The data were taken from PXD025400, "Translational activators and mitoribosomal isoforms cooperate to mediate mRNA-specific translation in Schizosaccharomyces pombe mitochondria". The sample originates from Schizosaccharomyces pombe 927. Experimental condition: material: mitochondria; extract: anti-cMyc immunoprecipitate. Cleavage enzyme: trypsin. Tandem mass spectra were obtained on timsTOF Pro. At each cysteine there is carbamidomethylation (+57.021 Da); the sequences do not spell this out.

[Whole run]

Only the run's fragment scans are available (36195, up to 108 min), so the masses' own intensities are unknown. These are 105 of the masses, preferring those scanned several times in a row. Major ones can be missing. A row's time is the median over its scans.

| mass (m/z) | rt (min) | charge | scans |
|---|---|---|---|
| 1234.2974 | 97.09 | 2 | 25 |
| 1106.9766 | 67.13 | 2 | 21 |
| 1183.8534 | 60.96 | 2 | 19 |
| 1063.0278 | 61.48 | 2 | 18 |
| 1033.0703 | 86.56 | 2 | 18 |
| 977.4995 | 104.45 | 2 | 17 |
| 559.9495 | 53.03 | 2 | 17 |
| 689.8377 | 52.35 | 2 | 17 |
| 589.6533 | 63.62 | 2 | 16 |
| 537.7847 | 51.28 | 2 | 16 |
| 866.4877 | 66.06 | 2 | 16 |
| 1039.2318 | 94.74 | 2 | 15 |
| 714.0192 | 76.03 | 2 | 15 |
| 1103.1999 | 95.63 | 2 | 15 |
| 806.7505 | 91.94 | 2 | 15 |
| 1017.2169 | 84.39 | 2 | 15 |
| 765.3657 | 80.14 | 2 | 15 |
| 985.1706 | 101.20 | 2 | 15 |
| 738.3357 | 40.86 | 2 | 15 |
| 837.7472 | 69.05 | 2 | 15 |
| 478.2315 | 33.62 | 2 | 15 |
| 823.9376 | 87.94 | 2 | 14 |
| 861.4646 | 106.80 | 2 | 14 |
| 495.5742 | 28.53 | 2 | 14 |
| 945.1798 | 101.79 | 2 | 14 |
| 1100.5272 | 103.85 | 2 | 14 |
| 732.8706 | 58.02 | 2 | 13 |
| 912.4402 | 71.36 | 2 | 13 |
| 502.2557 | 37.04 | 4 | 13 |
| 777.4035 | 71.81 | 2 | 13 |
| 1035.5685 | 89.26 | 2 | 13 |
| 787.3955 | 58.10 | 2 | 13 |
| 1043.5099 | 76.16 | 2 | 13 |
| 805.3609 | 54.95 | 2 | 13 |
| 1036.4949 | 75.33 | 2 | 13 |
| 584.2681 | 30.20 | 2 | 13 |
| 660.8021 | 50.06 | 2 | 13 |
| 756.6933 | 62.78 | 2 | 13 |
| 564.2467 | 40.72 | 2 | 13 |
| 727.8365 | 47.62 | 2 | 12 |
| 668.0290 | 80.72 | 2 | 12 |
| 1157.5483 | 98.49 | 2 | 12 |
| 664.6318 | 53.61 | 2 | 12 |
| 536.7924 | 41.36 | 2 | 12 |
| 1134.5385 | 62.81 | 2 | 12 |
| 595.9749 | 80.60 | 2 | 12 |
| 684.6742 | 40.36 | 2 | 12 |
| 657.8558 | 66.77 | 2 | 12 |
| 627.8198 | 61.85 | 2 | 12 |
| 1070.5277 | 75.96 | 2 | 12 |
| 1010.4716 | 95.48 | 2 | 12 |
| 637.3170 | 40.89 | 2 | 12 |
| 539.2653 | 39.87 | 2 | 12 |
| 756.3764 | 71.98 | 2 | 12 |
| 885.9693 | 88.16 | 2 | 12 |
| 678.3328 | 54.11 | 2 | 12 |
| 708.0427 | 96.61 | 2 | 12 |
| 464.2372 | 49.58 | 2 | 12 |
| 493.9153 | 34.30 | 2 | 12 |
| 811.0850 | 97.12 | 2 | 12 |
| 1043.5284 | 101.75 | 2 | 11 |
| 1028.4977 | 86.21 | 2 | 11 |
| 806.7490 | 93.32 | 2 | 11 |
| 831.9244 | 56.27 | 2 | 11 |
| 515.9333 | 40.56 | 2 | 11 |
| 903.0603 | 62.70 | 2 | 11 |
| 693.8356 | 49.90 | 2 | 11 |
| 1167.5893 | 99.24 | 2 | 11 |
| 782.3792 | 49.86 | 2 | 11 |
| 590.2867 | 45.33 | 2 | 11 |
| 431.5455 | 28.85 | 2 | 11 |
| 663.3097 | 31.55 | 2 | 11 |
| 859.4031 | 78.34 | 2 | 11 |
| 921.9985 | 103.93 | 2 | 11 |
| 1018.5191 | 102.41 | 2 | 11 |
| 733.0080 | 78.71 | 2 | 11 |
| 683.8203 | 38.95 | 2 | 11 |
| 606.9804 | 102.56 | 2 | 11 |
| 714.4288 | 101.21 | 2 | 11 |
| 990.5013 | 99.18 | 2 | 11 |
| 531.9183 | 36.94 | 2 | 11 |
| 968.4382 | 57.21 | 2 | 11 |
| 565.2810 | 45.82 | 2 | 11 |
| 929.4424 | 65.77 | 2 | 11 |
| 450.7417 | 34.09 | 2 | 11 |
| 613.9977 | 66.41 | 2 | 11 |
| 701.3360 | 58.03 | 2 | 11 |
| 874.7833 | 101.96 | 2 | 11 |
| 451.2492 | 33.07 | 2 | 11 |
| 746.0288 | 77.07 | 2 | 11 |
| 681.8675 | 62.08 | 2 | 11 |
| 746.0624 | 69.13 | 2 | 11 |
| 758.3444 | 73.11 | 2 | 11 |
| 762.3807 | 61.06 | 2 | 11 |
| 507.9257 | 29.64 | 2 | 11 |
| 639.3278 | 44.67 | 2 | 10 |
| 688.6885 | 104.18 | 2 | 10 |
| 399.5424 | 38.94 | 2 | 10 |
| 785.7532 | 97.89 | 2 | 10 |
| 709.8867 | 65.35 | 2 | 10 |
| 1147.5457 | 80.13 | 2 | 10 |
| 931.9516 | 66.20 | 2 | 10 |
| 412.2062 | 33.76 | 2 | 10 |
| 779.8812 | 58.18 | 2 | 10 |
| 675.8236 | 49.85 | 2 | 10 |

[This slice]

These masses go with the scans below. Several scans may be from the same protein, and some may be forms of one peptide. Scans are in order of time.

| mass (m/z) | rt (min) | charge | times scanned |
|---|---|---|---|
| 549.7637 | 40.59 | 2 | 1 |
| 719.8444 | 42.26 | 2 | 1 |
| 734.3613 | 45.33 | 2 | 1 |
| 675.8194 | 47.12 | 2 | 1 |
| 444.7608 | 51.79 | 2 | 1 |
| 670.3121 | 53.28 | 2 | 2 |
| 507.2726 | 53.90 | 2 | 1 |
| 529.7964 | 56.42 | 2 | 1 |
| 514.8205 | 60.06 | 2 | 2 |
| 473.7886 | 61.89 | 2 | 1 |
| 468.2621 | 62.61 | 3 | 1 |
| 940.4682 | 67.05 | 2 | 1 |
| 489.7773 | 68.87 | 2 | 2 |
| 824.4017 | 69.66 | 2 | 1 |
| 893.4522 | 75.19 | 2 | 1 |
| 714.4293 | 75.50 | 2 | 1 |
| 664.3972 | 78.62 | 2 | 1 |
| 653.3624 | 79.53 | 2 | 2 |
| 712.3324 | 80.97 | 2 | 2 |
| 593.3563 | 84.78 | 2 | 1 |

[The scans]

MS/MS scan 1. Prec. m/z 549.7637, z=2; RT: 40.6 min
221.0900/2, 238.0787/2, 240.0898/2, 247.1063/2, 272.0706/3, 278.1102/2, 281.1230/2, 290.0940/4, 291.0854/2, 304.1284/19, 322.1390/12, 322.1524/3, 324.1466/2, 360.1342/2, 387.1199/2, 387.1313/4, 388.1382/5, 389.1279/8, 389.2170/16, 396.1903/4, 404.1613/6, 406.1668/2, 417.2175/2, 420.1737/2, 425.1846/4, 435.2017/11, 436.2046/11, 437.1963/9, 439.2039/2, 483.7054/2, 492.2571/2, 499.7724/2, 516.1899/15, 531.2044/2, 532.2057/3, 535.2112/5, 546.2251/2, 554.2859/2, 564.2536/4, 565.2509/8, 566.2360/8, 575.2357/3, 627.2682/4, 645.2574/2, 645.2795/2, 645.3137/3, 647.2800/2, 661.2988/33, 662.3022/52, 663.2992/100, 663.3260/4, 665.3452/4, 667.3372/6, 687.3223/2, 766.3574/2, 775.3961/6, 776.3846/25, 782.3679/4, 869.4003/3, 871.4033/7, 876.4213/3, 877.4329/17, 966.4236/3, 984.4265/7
What each peak is: none made
Putative peptide: none found

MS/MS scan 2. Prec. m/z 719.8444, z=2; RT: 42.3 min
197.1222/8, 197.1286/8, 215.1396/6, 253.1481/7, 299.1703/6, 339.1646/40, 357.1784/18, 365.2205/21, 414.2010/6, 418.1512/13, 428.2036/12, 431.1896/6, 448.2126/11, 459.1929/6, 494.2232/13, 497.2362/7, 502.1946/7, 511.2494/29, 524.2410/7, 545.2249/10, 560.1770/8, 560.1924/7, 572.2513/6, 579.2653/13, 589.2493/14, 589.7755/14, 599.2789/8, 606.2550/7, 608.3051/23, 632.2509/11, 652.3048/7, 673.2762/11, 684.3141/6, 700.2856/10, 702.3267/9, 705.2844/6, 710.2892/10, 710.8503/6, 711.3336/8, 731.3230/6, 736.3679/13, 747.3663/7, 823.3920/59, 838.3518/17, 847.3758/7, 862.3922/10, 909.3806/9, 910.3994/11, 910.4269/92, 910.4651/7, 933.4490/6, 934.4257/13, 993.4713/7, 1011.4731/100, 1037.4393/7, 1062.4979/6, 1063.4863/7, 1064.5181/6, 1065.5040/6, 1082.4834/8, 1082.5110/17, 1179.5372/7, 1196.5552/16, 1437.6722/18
What each peak is:
ion	m/z
y3+	365.2205
y5+	608.3051
y6+	736.3679
y7+	823.3920
y8+	910.4269
y9+	1011.4731
y10+	1082.5110
y11+	1196.5552
b3+	357.1784
y9-H2O+	993.4713
y9-H2O++	497.2362
y11-NH3+	1179.5372
y11-H2O++	589.7755
b3-H2O+	339.1646
b5-H2O+	511.2494
a2+	215.1396
prec-NH3++	711.3336
internal LNA	299.1703
Putative peptide: ELNATSSQDQFAK
Estimated probability: 0.99
Competing matches: none close
From: Protein get1 (get1, Q9HGM2)

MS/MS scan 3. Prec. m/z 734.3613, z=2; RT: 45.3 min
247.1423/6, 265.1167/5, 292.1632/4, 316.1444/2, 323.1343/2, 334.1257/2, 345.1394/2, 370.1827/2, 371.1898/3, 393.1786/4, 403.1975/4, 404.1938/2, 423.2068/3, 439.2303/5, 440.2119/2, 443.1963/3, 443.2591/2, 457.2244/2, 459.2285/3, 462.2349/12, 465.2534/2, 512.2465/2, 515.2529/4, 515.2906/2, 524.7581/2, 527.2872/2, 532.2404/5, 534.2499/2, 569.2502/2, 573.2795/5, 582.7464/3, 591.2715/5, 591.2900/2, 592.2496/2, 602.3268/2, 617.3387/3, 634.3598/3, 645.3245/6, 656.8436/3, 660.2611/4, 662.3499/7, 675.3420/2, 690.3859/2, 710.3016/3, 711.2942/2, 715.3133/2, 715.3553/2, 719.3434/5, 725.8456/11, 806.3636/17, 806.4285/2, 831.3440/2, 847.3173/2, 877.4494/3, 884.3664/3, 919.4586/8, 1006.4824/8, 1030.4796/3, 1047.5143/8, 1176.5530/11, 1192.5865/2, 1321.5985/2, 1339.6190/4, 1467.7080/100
What each peak is:
ion	m/z
y3+	462.2349
y4+	591.2715
y5+	719.3434
y6+	806.3636
y7+	919.4586
y8+	1047.5143
y9+	1176.5530
y10+	1339.6190
b2+	292.1632
b5+	662.3499
b7+	877.4494
b7++	439.2303
b8+	1006.4824
b9+	1192.5865
b10+	1321.5985
y8-NH3+	1030.4796
y8-H2O++	515.2529
b3-H2O+	403.1975
b4-NH3+	532.2404
b5-NH3+	645.3245
a5+	634.3598
prec-NH3++	725.8456
prec+	1467.7080
internal SQE	345.1394
internal EQL	371.1898
Putative peptide: KYEQLSQEWEK
Estimated probability: 0.99
Competing matches: none close
From: Protein get1 (get1, Q9HGM2)

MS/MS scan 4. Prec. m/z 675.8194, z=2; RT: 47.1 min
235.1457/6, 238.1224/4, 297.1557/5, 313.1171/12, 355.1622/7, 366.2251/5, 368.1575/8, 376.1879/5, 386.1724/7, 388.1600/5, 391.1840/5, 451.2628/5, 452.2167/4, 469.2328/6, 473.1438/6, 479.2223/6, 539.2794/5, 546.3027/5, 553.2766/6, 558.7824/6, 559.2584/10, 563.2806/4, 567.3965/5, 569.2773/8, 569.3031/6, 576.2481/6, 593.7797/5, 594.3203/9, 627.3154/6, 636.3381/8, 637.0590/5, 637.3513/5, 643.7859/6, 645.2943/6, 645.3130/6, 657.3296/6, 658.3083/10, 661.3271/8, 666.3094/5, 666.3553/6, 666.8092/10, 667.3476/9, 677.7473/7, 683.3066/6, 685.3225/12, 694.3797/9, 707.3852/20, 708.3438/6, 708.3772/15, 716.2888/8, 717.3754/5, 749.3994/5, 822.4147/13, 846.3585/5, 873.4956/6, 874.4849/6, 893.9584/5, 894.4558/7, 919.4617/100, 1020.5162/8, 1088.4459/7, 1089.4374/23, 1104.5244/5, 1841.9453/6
What each peak is:
ion	m/z
y3+	451.2628
y5+	636.3381
y6+	707.3852
y7+	822.4147
y8+	919.4617
y9+	1020.5162
y10-H2O++	558.7824
y10-NH3++	559.2584
b3-H2O+	313.1171
prec-H2O++	666.8092
Putative peptide: ESNTPDANAYIR
Estimated probability: 0.99
Competing matches: none close
From: Carbamoyl phosphate synthase arginine-specific large chain, mitochondrial (arg4, O94313)

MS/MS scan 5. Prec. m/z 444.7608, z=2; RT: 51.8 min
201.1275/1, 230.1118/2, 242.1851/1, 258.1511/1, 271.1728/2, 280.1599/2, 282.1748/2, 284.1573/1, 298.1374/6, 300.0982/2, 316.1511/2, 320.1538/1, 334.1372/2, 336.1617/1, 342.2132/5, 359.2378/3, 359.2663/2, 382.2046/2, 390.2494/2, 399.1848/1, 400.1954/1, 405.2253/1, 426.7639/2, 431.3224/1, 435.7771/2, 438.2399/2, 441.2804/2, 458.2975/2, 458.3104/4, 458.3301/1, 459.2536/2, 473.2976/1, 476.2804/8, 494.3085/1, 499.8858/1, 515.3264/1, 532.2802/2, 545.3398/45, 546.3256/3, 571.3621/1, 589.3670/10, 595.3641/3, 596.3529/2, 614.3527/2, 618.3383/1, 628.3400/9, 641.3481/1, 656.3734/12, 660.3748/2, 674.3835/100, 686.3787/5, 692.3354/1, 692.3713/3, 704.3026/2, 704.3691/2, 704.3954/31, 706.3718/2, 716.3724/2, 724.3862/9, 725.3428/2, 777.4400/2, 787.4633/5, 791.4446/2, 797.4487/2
What each peak is:
ion	m/z
y3+	359.2378
y4+	458.3104
y5+	545.3398
y6+	674.3835
y7+	787.4633
y3-NH3+	342.2132
y4-NH3+	441.2804
y6-H2O+	656.3734
internal ESV-H2O	298.1374
internal ESV	316.1511
Putative peptide: TIESVLAR
Estimated probability: 0.99
Competing matches: none close
From: Synaptobrevin homolog ykt6 (ykt6, O60073)

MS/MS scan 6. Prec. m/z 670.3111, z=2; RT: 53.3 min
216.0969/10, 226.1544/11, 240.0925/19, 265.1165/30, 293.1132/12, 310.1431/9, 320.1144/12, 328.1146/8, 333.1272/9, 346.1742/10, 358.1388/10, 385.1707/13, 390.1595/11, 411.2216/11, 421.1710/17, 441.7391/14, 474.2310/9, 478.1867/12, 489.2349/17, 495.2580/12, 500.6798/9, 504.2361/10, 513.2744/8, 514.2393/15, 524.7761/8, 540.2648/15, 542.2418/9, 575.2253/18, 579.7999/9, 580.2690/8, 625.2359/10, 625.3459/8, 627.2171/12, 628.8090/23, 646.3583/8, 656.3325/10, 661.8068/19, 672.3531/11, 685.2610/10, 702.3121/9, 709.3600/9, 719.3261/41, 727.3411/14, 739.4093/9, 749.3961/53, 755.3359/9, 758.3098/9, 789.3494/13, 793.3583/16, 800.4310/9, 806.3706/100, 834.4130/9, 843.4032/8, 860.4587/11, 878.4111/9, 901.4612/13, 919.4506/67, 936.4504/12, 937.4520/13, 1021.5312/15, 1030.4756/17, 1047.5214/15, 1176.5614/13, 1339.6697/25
Relative to scan 3, the neutral mass is about 128.10 Da lighter. The peaks in common include scan 3's y5+, y6+, y7+, y8+ and y9+.
What each peak is:
ion	m/z
y5+	719.3261
y6+	806.3706
y7+	919.4506
y8+	1047.5214
y9+	1176.5614
b2+	293.1132
b3+	421.1710
y5-NH3+	702.3121
y6-NH3+	789.3494
y8-NH3+	1030.4756
y9-NH3++	580.2690
a2+	265.1165
prec-NH3++	661.8068
Putative peptide: YEQLSQEWEK
Estimated probability: 0.99
Competing matches: none close
From: Protein get1 (get1, Q9HGM2)

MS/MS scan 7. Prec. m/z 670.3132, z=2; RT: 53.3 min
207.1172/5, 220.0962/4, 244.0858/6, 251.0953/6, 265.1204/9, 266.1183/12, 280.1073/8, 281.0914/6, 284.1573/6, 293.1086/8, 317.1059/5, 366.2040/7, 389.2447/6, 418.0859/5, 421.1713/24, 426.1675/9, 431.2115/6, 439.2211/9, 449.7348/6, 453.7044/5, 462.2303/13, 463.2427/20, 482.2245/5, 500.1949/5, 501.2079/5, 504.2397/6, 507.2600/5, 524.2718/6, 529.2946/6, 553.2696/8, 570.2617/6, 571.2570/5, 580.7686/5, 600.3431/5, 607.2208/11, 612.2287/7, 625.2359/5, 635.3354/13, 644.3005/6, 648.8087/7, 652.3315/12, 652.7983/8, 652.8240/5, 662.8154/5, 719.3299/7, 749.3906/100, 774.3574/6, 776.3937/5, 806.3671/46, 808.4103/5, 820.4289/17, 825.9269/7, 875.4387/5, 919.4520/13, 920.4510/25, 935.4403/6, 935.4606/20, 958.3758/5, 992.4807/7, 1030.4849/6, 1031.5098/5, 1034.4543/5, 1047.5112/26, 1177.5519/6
The same precursor as scan 6 and at about the same time. Shared peaks include scan 6's b2+, b3+, y5+, y6+, y7+ and y8+.
What each peak is:
ion	m/z
y3+	462.2303
y5+	719.3299
y6+	806.3671
y7+	919.4520
y8+	1047.5112
b2+	293.1086
b3+	421.1713
y8-NH3+	1030.4849
a2+	265.1204
Putative peptide: YEQLSQEWEK
Estimated probability: 0.99
Competing matches: none close
From: Protein get1 (get1, Q9HGM2)
Apparently also in the isolation window: DSSLDAPVSYQR (2+, m/z 669.32): y4+ 553.2696, y6+ 749.3906, y7+ 820.4289, y8+ 935.4606

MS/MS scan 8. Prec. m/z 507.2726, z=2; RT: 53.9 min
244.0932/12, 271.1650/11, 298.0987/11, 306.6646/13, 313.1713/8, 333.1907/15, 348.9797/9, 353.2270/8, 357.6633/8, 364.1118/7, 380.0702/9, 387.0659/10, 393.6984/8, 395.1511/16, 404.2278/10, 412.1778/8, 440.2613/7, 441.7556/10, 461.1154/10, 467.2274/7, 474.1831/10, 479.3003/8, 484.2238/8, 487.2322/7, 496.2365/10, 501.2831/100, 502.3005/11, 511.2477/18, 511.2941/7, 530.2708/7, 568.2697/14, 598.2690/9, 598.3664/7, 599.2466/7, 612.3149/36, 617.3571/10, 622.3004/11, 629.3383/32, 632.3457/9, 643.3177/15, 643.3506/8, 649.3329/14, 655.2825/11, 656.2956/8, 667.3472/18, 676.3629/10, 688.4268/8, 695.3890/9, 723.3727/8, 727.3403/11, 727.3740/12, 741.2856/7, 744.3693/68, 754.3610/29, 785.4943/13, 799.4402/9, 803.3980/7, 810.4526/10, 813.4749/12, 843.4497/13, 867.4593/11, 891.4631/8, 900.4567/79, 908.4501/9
What each peak is:
ion	m/z
y2+	333.1907
y3+	404.2278
y4+	501.2831
y5+	629.3383
y6+	744.3693
y7+	843.4497
y8+	900.4567
y5-NH3+	612.3149
y5-NH3++	306.6646
y6-NH3+	727.3403
b5-NH3+	496.2365
internal DQ	244.0932
Putative peptide: IGVDQPAWK
Estimated probability: 0.99
Competing matches: none close
From: Carbamoyl phosphate synthase arginine-specific large chain, mitochondrial (arg4, O94313)

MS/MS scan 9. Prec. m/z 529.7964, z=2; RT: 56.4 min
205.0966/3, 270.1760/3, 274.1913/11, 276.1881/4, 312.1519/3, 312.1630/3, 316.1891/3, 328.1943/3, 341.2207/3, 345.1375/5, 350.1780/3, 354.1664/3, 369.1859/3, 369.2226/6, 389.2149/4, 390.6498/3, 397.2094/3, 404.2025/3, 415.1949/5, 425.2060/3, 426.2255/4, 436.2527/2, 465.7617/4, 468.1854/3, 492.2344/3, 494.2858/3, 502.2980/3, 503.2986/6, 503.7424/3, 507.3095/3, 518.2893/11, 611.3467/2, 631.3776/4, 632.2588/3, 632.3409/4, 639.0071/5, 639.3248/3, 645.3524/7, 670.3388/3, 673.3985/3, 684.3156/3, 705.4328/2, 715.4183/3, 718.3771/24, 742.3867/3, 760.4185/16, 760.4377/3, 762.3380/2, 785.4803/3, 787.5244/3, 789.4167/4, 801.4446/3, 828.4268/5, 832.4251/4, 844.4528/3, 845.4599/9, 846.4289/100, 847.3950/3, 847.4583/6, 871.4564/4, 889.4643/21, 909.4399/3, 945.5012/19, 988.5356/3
What each peak is:
ion	m/z
y2+	274.1913
y3+	389.2149
y4+	502.2980
y6+	718.3771
y7+	789.4167
y8+	846.4289
y9+	945.5012
b3+	270.1760
b4+	341.2207
y8-H2O+	828.4268
Putative peptide: LVGASELDVR
Estimated probability: 0.99
Competing matches: none close
From: Carbamoyl phosphate synthase arginine-specific large chain, mitochondrial (arg4, O94313)

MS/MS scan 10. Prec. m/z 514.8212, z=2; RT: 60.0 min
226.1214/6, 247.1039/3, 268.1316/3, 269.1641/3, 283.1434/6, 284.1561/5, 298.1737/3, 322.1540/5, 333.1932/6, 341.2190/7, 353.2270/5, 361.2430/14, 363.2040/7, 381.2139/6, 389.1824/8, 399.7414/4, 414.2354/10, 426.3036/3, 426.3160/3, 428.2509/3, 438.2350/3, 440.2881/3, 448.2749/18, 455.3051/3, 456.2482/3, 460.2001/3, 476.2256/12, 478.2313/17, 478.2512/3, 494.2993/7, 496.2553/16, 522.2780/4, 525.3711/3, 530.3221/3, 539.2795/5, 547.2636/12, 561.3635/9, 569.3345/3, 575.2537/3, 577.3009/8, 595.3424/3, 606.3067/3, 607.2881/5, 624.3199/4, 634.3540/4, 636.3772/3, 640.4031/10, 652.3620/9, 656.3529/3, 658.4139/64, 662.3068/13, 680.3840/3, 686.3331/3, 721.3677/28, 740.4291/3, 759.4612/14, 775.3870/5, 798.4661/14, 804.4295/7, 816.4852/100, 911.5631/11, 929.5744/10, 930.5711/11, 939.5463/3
What each peak is:
ion	m/z
y3+	361.2430
y4+	448.2749
y5+	561.3635
y6+	658.4139
y7+	759.4612
y8+	816.4852
y9+	929.5744
y6-H2O+	640.4031
y8-H2O+	798.4661
y8-H2O++	399.7414
y9-H2O+	911.5631
internal PIS	298.1737
Putative peptide: VLGTPISTLK
Estimated probability: 0.99
Competing matches: none close
From: Carbamoyl phosphate synthase arginine-specific large chain, mitochondrial (arg4, O94313)

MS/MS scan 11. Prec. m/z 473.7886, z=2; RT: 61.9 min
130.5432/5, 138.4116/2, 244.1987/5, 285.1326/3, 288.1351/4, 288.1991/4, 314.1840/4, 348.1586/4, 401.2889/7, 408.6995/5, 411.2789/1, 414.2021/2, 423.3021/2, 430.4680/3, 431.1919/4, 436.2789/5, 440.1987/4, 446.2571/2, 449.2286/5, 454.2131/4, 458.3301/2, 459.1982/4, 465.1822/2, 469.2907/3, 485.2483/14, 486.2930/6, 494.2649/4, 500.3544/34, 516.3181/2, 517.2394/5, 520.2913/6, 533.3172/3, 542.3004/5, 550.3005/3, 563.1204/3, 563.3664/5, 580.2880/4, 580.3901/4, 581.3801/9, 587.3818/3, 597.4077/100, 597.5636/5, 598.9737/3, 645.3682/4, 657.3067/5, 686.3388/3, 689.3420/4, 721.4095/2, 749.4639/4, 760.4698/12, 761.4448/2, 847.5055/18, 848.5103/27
What each peak is:
ion	m/z
y2+	288.1991
y3+	401.2889
y4+	500.3544
y5+	597.4077
y6+	760.4698
y7+	847.5055
y5-NH3+	580.3901
Putative peptide: VSYPVIIR
Estimated probability: 0.99
Competing matches: none close
From: Carbamoyl phosphate synthase arginine-specific large chain, mitochondrial (arg4, O94313)

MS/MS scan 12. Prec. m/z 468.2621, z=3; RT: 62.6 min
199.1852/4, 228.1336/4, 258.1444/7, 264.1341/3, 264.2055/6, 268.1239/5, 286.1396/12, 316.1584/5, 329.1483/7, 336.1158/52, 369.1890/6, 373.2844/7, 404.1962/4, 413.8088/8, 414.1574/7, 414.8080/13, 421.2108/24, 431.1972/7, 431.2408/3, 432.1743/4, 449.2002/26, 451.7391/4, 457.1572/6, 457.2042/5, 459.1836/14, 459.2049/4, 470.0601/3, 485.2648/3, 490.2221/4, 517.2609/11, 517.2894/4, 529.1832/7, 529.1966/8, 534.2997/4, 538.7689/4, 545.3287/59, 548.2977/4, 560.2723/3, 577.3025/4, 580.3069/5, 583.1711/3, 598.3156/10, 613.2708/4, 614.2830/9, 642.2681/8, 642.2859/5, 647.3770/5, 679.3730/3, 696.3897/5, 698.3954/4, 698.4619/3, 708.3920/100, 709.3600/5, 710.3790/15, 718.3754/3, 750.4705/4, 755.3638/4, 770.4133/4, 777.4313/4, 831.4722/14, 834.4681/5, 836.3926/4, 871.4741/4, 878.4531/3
What each peak is: none made
Putative peptide: unknown

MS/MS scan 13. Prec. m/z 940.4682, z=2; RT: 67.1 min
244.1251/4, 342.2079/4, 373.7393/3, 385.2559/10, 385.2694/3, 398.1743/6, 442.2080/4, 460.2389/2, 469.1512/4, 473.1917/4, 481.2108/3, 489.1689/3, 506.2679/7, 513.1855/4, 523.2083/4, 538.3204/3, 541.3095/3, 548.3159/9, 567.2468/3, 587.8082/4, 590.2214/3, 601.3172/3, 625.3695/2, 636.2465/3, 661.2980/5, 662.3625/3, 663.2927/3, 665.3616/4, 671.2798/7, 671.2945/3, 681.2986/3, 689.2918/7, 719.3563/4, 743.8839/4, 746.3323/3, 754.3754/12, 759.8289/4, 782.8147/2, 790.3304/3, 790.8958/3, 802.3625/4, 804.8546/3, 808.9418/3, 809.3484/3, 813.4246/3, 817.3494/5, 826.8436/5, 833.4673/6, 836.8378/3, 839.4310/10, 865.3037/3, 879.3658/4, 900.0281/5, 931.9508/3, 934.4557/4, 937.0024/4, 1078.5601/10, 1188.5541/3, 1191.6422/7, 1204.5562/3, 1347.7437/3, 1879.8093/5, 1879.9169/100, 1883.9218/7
What each peak is:
ion	m/z
y3+	385.2559
y4+	548.3159
y9+	1078.5601
y10+	1191.6422
y12+	1347.7437
y13++	754.3754
y15++	839.4310
b6+	590.2214
b7+	689.2918
b8+	802.3625
y10-NH3++	587.8082
y12-H2O++	665.3616
b7-H2O+	671.2798
a7+	661.2980
prec-NH3++	931.9508
prec+	1879.9169
Putative peptide: SDGLCGVIASDKEYPLR
Estimated probability: 0.99
Competing matches: none close
From: Synaptobrevin homolog ykt6 (ykt6, O60073)

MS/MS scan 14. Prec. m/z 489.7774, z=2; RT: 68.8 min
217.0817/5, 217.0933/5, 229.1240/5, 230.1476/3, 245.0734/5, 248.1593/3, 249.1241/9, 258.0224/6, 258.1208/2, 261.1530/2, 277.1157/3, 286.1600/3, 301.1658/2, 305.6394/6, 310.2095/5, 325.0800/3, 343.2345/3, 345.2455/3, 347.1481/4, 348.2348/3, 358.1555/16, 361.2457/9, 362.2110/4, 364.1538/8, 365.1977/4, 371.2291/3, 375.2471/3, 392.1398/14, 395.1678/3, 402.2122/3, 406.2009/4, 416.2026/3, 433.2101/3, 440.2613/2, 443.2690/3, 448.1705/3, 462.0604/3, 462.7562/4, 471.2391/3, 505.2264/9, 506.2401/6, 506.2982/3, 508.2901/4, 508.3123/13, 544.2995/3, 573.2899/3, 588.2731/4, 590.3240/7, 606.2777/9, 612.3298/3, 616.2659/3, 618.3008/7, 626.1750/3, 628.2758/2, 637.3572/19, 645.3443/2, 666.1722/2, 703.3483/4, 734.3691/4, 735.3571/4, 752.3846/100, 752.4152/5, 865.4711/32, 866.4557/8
What each peak is:
ion	m/z
y2+	248.1593
y3+	361.2457
y4+	508.3123
y5+	637.3572
y6+	752.3846
y7+	865.4711
b4+	471.2391
y2-H2O+	230.1476
y3-H2O+	343.2345
y6-H2O+	734.3691
y6-NH3+	735.3571
internal FLT	362.2110
Putative peptide: ILDEFLTK
Estimated probability: 0.99
Competing matches: none close
From: Synaptobrevin homolog ykt6 (ykt6, O60073)

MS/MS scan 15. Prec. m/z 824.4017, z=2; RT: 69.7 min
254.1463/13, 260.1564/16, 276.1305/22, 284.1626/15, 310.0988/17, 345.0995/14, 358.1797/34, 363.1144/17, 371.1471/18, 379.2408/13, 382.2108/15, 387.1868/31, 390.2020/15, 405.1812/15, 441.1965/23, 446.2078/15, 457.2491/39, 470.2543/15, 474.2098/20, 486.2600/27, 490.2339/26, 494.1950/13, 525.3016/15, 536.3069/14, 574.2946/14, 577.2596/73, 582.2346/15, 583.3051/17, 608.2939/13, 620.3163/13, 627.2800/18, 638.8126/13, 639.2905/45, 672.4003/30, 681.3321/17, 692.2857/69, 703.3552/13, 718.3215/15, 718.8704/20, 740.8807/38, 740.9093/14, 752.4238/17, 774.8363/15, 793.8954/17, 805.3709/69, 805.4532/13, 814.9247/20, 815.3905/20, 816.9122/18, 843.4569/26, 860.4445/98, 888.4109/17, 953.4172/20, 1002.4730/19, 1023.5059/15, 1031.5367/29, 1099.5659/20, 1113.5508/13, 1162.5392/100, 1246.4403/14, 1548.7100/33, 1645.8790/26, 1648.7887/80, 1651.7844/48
What each peak is:
ion	m/z
y4+	490.2339
y5+	577.2596
y6+	692.2857
y7+	805.3709
y10+	1162.5392
y11++	639.2905
y13++	718.3215
y14+	1548.7100
b5+	486.2600
b6+	583.3051
y8-CH4SO+	888.4109
prec-H2O++	815.3905
internal PLM[Oxidation]	358.1797
internal LGTD	387.1868
Putative peptide: VLGTDPLM[Oxidation]IDSAEDR
Estimated probability: 0.99
Competing matches: none close
From: Carbamoyl phosphate synthase arginine-specific large chain, mitochondrial (arg4, O94313)

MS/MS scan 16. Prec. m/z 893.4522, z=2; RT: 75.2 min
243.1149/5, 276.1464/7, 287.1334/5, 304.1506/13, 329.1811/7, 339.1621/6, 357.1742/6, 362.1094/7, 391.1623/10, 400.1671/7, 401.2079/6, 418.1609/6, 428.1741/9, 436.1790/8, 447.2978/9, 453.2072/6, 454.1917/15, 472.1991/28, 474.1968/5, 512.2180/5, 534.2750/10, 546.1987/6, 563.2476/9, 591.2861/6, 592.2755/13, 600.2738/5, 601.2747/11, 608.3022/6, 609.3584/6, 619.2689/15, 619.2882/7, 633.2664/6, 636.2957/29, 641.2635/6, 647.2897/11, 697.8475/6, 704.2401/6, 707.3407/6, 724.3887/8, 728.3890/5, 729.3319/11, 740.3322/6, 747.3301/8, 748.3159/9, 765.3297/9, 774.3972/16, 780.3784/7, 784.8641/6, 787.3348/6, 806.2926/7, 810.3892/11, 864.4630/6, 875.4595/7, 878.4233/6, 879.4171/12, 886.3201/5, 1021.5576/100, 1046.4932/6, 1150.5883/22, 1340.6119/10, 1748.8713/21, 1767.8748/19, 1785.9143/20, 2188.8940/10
What each peak is:
ion	m/z
y5+	609.3584
y6+	724.3887
y9+	1021.5576
y10+	1150.5883
b3+	304.1506
b6+	636.2957
b7+	765.3297
b12+	1340.6119
y12-NH3++	697.8475
b4-H2O+	357.1742
b5-NH3+	472.1991
b6-NH3+	619.2689
b7-H2O+	747.3301
b7-NH3+	748.3159
a6+	608.3022
internal TAN	287.1334
internal NFE	391.1623
Putative peptide: TTTANFEPSLDYVVTK
Estimated probability: 0.90
Competing matches: none close
From: Carbamoyl phosphate synthase arginine-specific large chain, mitochondrial (arg4, O94313)

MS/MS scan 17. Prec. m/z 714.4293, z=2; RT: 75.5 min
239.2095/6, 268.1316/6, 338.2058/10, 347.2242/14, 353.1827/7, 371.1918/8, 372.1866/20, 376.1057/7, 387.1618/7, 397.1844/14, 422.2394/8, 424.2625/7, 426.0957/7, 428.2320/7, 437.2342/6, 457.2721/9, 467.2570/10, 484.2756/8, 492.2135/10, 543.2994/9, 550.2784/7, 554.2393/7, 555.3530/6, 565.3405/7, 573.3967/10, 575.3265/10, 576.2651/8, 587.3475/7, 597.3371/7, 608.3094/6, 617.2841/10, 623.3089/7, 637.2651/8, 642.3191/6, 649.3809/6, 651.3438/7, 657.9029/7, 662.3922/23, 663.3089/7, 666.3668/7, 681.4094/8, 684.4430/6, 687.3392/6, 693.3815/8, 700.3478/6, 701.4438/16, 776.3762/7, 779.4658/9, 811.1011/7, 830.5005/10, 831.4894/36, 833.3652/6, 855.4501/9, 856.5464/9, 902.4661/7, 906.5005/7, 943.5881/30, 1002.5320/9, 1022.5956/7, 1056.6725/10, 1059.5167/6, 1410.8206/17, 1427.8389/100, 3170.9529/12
What each peak is:
ion	m/z
y3+	347.2242
y5+	573.3967
y6+	701.4438
y7+	830.5005
y8+	943.5881
y9+	1056.6725
b3+	372.1866
b7+	855.4501
b7++	428.2320
b4-H2O+	467.2570
prec+	1427.8389
Putative peptide: NKEILEQLLTVK
Estimated probability: 0.99
Competing matches: none close
From: Protein get1 (get1, Q9HGM2)

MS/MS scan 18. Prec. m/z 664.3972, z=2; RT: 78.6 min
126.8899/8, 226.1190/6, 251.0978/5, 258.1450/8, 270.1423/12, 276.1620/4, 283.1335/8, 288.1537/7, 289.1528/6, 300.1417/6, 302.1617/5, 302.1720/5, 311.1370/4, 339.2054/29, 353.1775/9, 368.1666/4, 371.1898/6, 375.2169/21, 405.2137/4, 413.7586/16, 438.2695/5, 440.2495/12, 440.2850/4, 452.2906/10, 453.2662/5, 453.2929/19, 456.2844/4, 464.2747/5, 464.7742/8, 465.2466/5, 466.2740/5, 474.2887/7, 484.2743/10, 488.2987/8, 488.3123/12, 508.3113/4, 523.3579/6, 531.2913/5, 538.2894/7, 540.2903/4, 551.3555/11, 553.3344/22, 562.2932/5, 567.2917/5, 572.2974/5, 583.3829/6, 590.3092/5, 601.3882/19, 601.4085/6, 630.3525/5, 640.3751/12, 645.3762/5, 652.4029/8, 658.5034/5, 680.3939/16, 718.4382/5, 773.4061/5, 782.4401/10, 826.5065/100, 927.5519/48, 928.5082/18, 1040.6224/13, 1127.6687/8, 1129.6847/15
What each peak is:
ion	m/z
y3+	375.2169
y4+	488.3123
y5+	601.3882
y7+	826.5065
y7++	413.7586
y8+	927.5519
y8++	464.2747
y9+	1040.6224
y10+	1127.6687
b3+	288.1537
y2-H2O+	258.1450
y5-H2O+	583.3829
b3-H2O+	270.1423
b5-H2O+	484.2743
internal PQ	226.1190
internal SLT	302.1720
internal LTPQ	440.2495
internal PQILV	551.3555
internal PQILVE	680.3939
Putative peptide: SLSLTPQILVEK
Estimated probability: 0.99
Competing matches: none close
From: Carbamoyl phosphate synthase arginine-specific large chain, mitochondrial (arg4, O94313)

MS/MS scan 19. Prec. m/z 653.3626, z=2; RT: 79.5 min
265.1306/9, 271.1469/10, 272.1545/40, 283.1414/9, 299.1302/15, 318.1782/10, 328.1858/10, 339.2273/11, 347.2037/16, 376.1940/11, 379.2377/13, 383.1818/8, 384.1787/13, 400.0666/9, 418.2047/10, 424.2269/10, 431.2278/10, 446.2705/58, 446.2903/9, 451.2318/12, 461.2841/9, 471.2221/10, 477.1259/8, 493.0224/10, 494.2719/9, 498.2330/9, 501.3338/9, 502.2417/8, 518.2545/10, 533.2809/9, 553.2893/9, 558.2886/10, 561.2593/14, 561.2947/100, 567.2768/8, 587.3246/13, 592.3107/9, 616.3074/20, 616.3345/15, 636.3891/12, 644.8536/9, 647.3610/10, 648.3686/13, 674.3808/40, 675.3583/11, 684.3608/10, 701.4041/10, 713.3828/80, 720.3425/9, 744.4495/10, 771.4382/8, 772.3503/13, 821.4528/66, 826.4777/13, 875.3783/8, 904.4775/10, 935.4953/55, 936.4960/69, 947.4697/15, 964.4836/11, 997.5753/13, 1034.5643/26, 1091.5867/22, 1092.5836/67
What each peak is:
ion	m/z
y3+	347.2037
y4+	446.2705
y5+	561.2947
y6+	674.3808
y7+	821.4528
y8+	935.4953
y9+	1034.5643
y10+	1091.5867
prec-NH3++	644.8536
internal IDV	328.1858
Putative peptide: TLGVNFIDVATR
Estimated probability: 0.99
Competing matches: none close
From: Carbamoyl phosphate synthase arginine-specific large chain, mitochondrial (arg4, O94313)

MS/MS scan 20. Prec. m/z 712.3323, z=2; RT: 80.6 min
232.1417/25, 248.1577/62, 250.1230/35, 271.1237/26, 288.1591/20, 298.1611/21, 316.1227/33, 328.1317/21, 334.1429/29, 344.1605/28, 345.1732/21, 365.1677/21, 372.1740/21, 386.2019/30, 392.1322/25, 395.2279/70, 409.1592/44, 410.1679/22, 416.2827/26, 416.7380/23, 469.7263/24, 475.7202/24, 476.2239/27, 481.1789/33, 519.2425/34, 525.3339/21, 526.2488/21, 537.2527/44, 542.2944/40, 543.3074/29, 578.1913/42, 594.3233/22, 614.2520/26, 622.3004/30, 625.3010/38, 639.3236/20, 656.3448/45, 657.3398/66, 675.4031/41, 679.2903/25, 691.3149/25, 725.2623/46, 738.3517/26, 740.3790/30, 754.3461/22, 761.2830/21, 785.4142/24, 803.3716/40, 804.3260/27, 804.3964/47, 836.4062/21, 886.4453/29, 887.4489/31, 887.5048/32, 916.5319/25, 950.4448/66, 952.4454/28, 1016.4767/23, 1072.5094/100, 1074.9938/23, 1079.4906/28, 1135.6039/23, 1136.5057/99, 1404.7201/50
What each peak is:
ion	m/z
y2+	248.1577
y3+	395.2279
y4+	542.2944
y5+	656.3448
y6+	803.3716
y7+	950.4448
y7++	475.7202
y8+	1079.4906
y9+	1136.5057
y10++	625.3010
b3+	288.1591
b4+	345.1732
y5-NH3+	639.3236
y7-CH4SO+	886.4453
y9-CH4SO+	1072.5094
y7++ isotope	476.2239
y7-CH4SO+ isotope	887.4489
Putative peptide: SSIGEFM[Oxidation]NFFTK
Estimated probability: 0.99
Competing matches: none close
From: Synaptobrevin homolog ykt6 (ykt6, O60073)

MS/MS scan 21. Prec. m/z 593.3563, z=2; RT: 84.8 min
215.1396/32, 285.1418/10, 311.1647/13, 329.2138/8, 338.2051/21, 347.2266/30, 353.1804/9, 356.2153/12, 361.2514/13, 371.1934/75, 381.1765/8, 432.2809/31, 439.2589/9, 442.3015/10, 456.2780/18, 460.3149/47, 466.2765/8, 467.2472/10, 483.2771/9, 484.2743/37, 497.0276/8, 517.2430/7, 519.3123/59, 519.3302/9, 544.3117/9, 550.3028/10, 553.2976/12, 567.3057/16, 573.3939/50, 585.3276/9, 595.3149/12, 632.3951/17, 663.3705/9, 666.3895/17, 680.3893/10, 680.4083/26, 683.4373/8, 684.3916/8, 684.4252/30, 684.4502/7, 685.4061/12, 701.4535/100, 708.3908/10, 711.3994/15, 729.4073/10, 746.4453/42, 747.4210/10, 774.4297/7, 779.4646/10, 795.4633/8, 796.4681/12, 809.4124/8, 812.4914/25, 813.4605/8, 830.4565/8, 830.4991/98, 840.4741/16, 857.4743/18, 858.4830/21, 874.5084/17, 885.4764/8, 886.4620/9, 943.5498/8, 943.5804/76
Relative to scan 17, the neutral mass is about 242.15 Da lighter. The peaks in common include that scan's y3+, y5+, y6+, y7+ and y8+.
What each peak is:
ion	m/z
y3+	347.2266
y4+	460.3149
y5+	573.3939
y6+	701.4535
y7+	830.4991
y8+	943.5804
b3+	356.2153
y3-H2O+	329.2138
y4-H2O+	442.3015
y6-H2O+	683.4373
y6-NH3+	684.4252
y7-H2O+	812.4914
y7-NH3+	813.4605
b3-H2O+	338.2051
b4-H2O+	467.2472
b5-H2O+	595.3149
b6-H2O+	708.3908
a2+	215.1396
internal LEQ-H2O	353.1804
internal LEQ	371.1934
internal QLLT	456.2780
internal ILEQ	484.2743
Putative peptide: EILEQLLTVK
Estimated probability: 0.99
Competing matches: none close
From: Protein get1 (get1, Q9HGM2)

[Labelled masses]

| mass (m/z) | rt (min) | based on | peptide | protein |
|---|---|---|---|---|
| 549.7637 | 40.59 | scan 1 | no label | - |
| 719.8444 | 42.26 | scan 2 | ELNATSSQDQFAK | get1 |
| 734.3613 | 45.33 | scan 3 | KYEQLSQEWEK | get1 |
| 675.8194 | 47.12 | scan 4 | ESNTPDANAYIR | arg4 |
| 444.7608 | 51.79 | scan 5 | TIESVLAR | ykt6 |
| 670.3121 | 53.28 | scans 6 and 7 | YEQLSQEWEK | get1 |
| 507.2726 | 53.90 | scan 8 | IGVDQPAWK | arg4 |
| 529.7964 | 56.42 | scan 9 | LVGASELDVR | arg4 |
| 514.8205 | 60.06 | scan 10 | VLGTPISTLK | arg4 |
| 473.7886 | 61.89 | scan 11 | VSYPVIIR | arg4 |
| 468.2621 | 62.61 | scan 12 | no label | - |
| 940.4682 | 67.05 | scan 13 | SDGLCGVIASDKEYPLR | ykt6 |
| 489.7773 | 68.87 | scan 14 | ILDEFLTK | ykt6 |
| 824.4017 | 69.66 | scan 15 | VLGTDPLM[Oxidation]IDSAEDR | arg4 |
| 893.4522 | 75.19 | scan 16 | TTTANFEPSLDYVVTK | arg4 |
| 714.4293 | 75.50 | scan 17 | NKEILEQLLTVK | get1 |
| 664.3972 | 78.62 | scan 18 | SLSLTPQILVEK | arg4 |
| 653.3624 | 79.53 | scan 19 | TLGVNFIDVATR | arg4 |
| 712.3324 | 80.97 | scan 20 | SSIGEFM[Oxidation]NFFTK | ykt6 |
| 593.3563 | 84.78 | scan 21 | EILEQLLTVK | get1 |

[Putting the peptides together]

- Scans 2, 3, 6, 7, 17 and 21: 5 peptides of Protein get1 (get1, Q9HGM2). These scans cover residues 46-57, 59-71 and 78-88 of its 171 residues.
- Scans 4, 8, 9, 10, 11, 15, 16, 18 and 19: 9 peptides of Carbamoyl phosphate synthase arginine-specific large chain, mitochondrial (arg4, O94313). These scans cover residues 63-74, 194-203, 241-248, 274-285, 418-433, 575-584, 730-744, 754-762 and 932-943 of its 1160 residues.
- Scans 5, 13, 14 and 20: 4 peptides of Synaptobrevin homolog ykt6 (ykt6, O60073). These scans cover residues 34-45, 72-88, 97-104 and 155-162 of its 197 residues.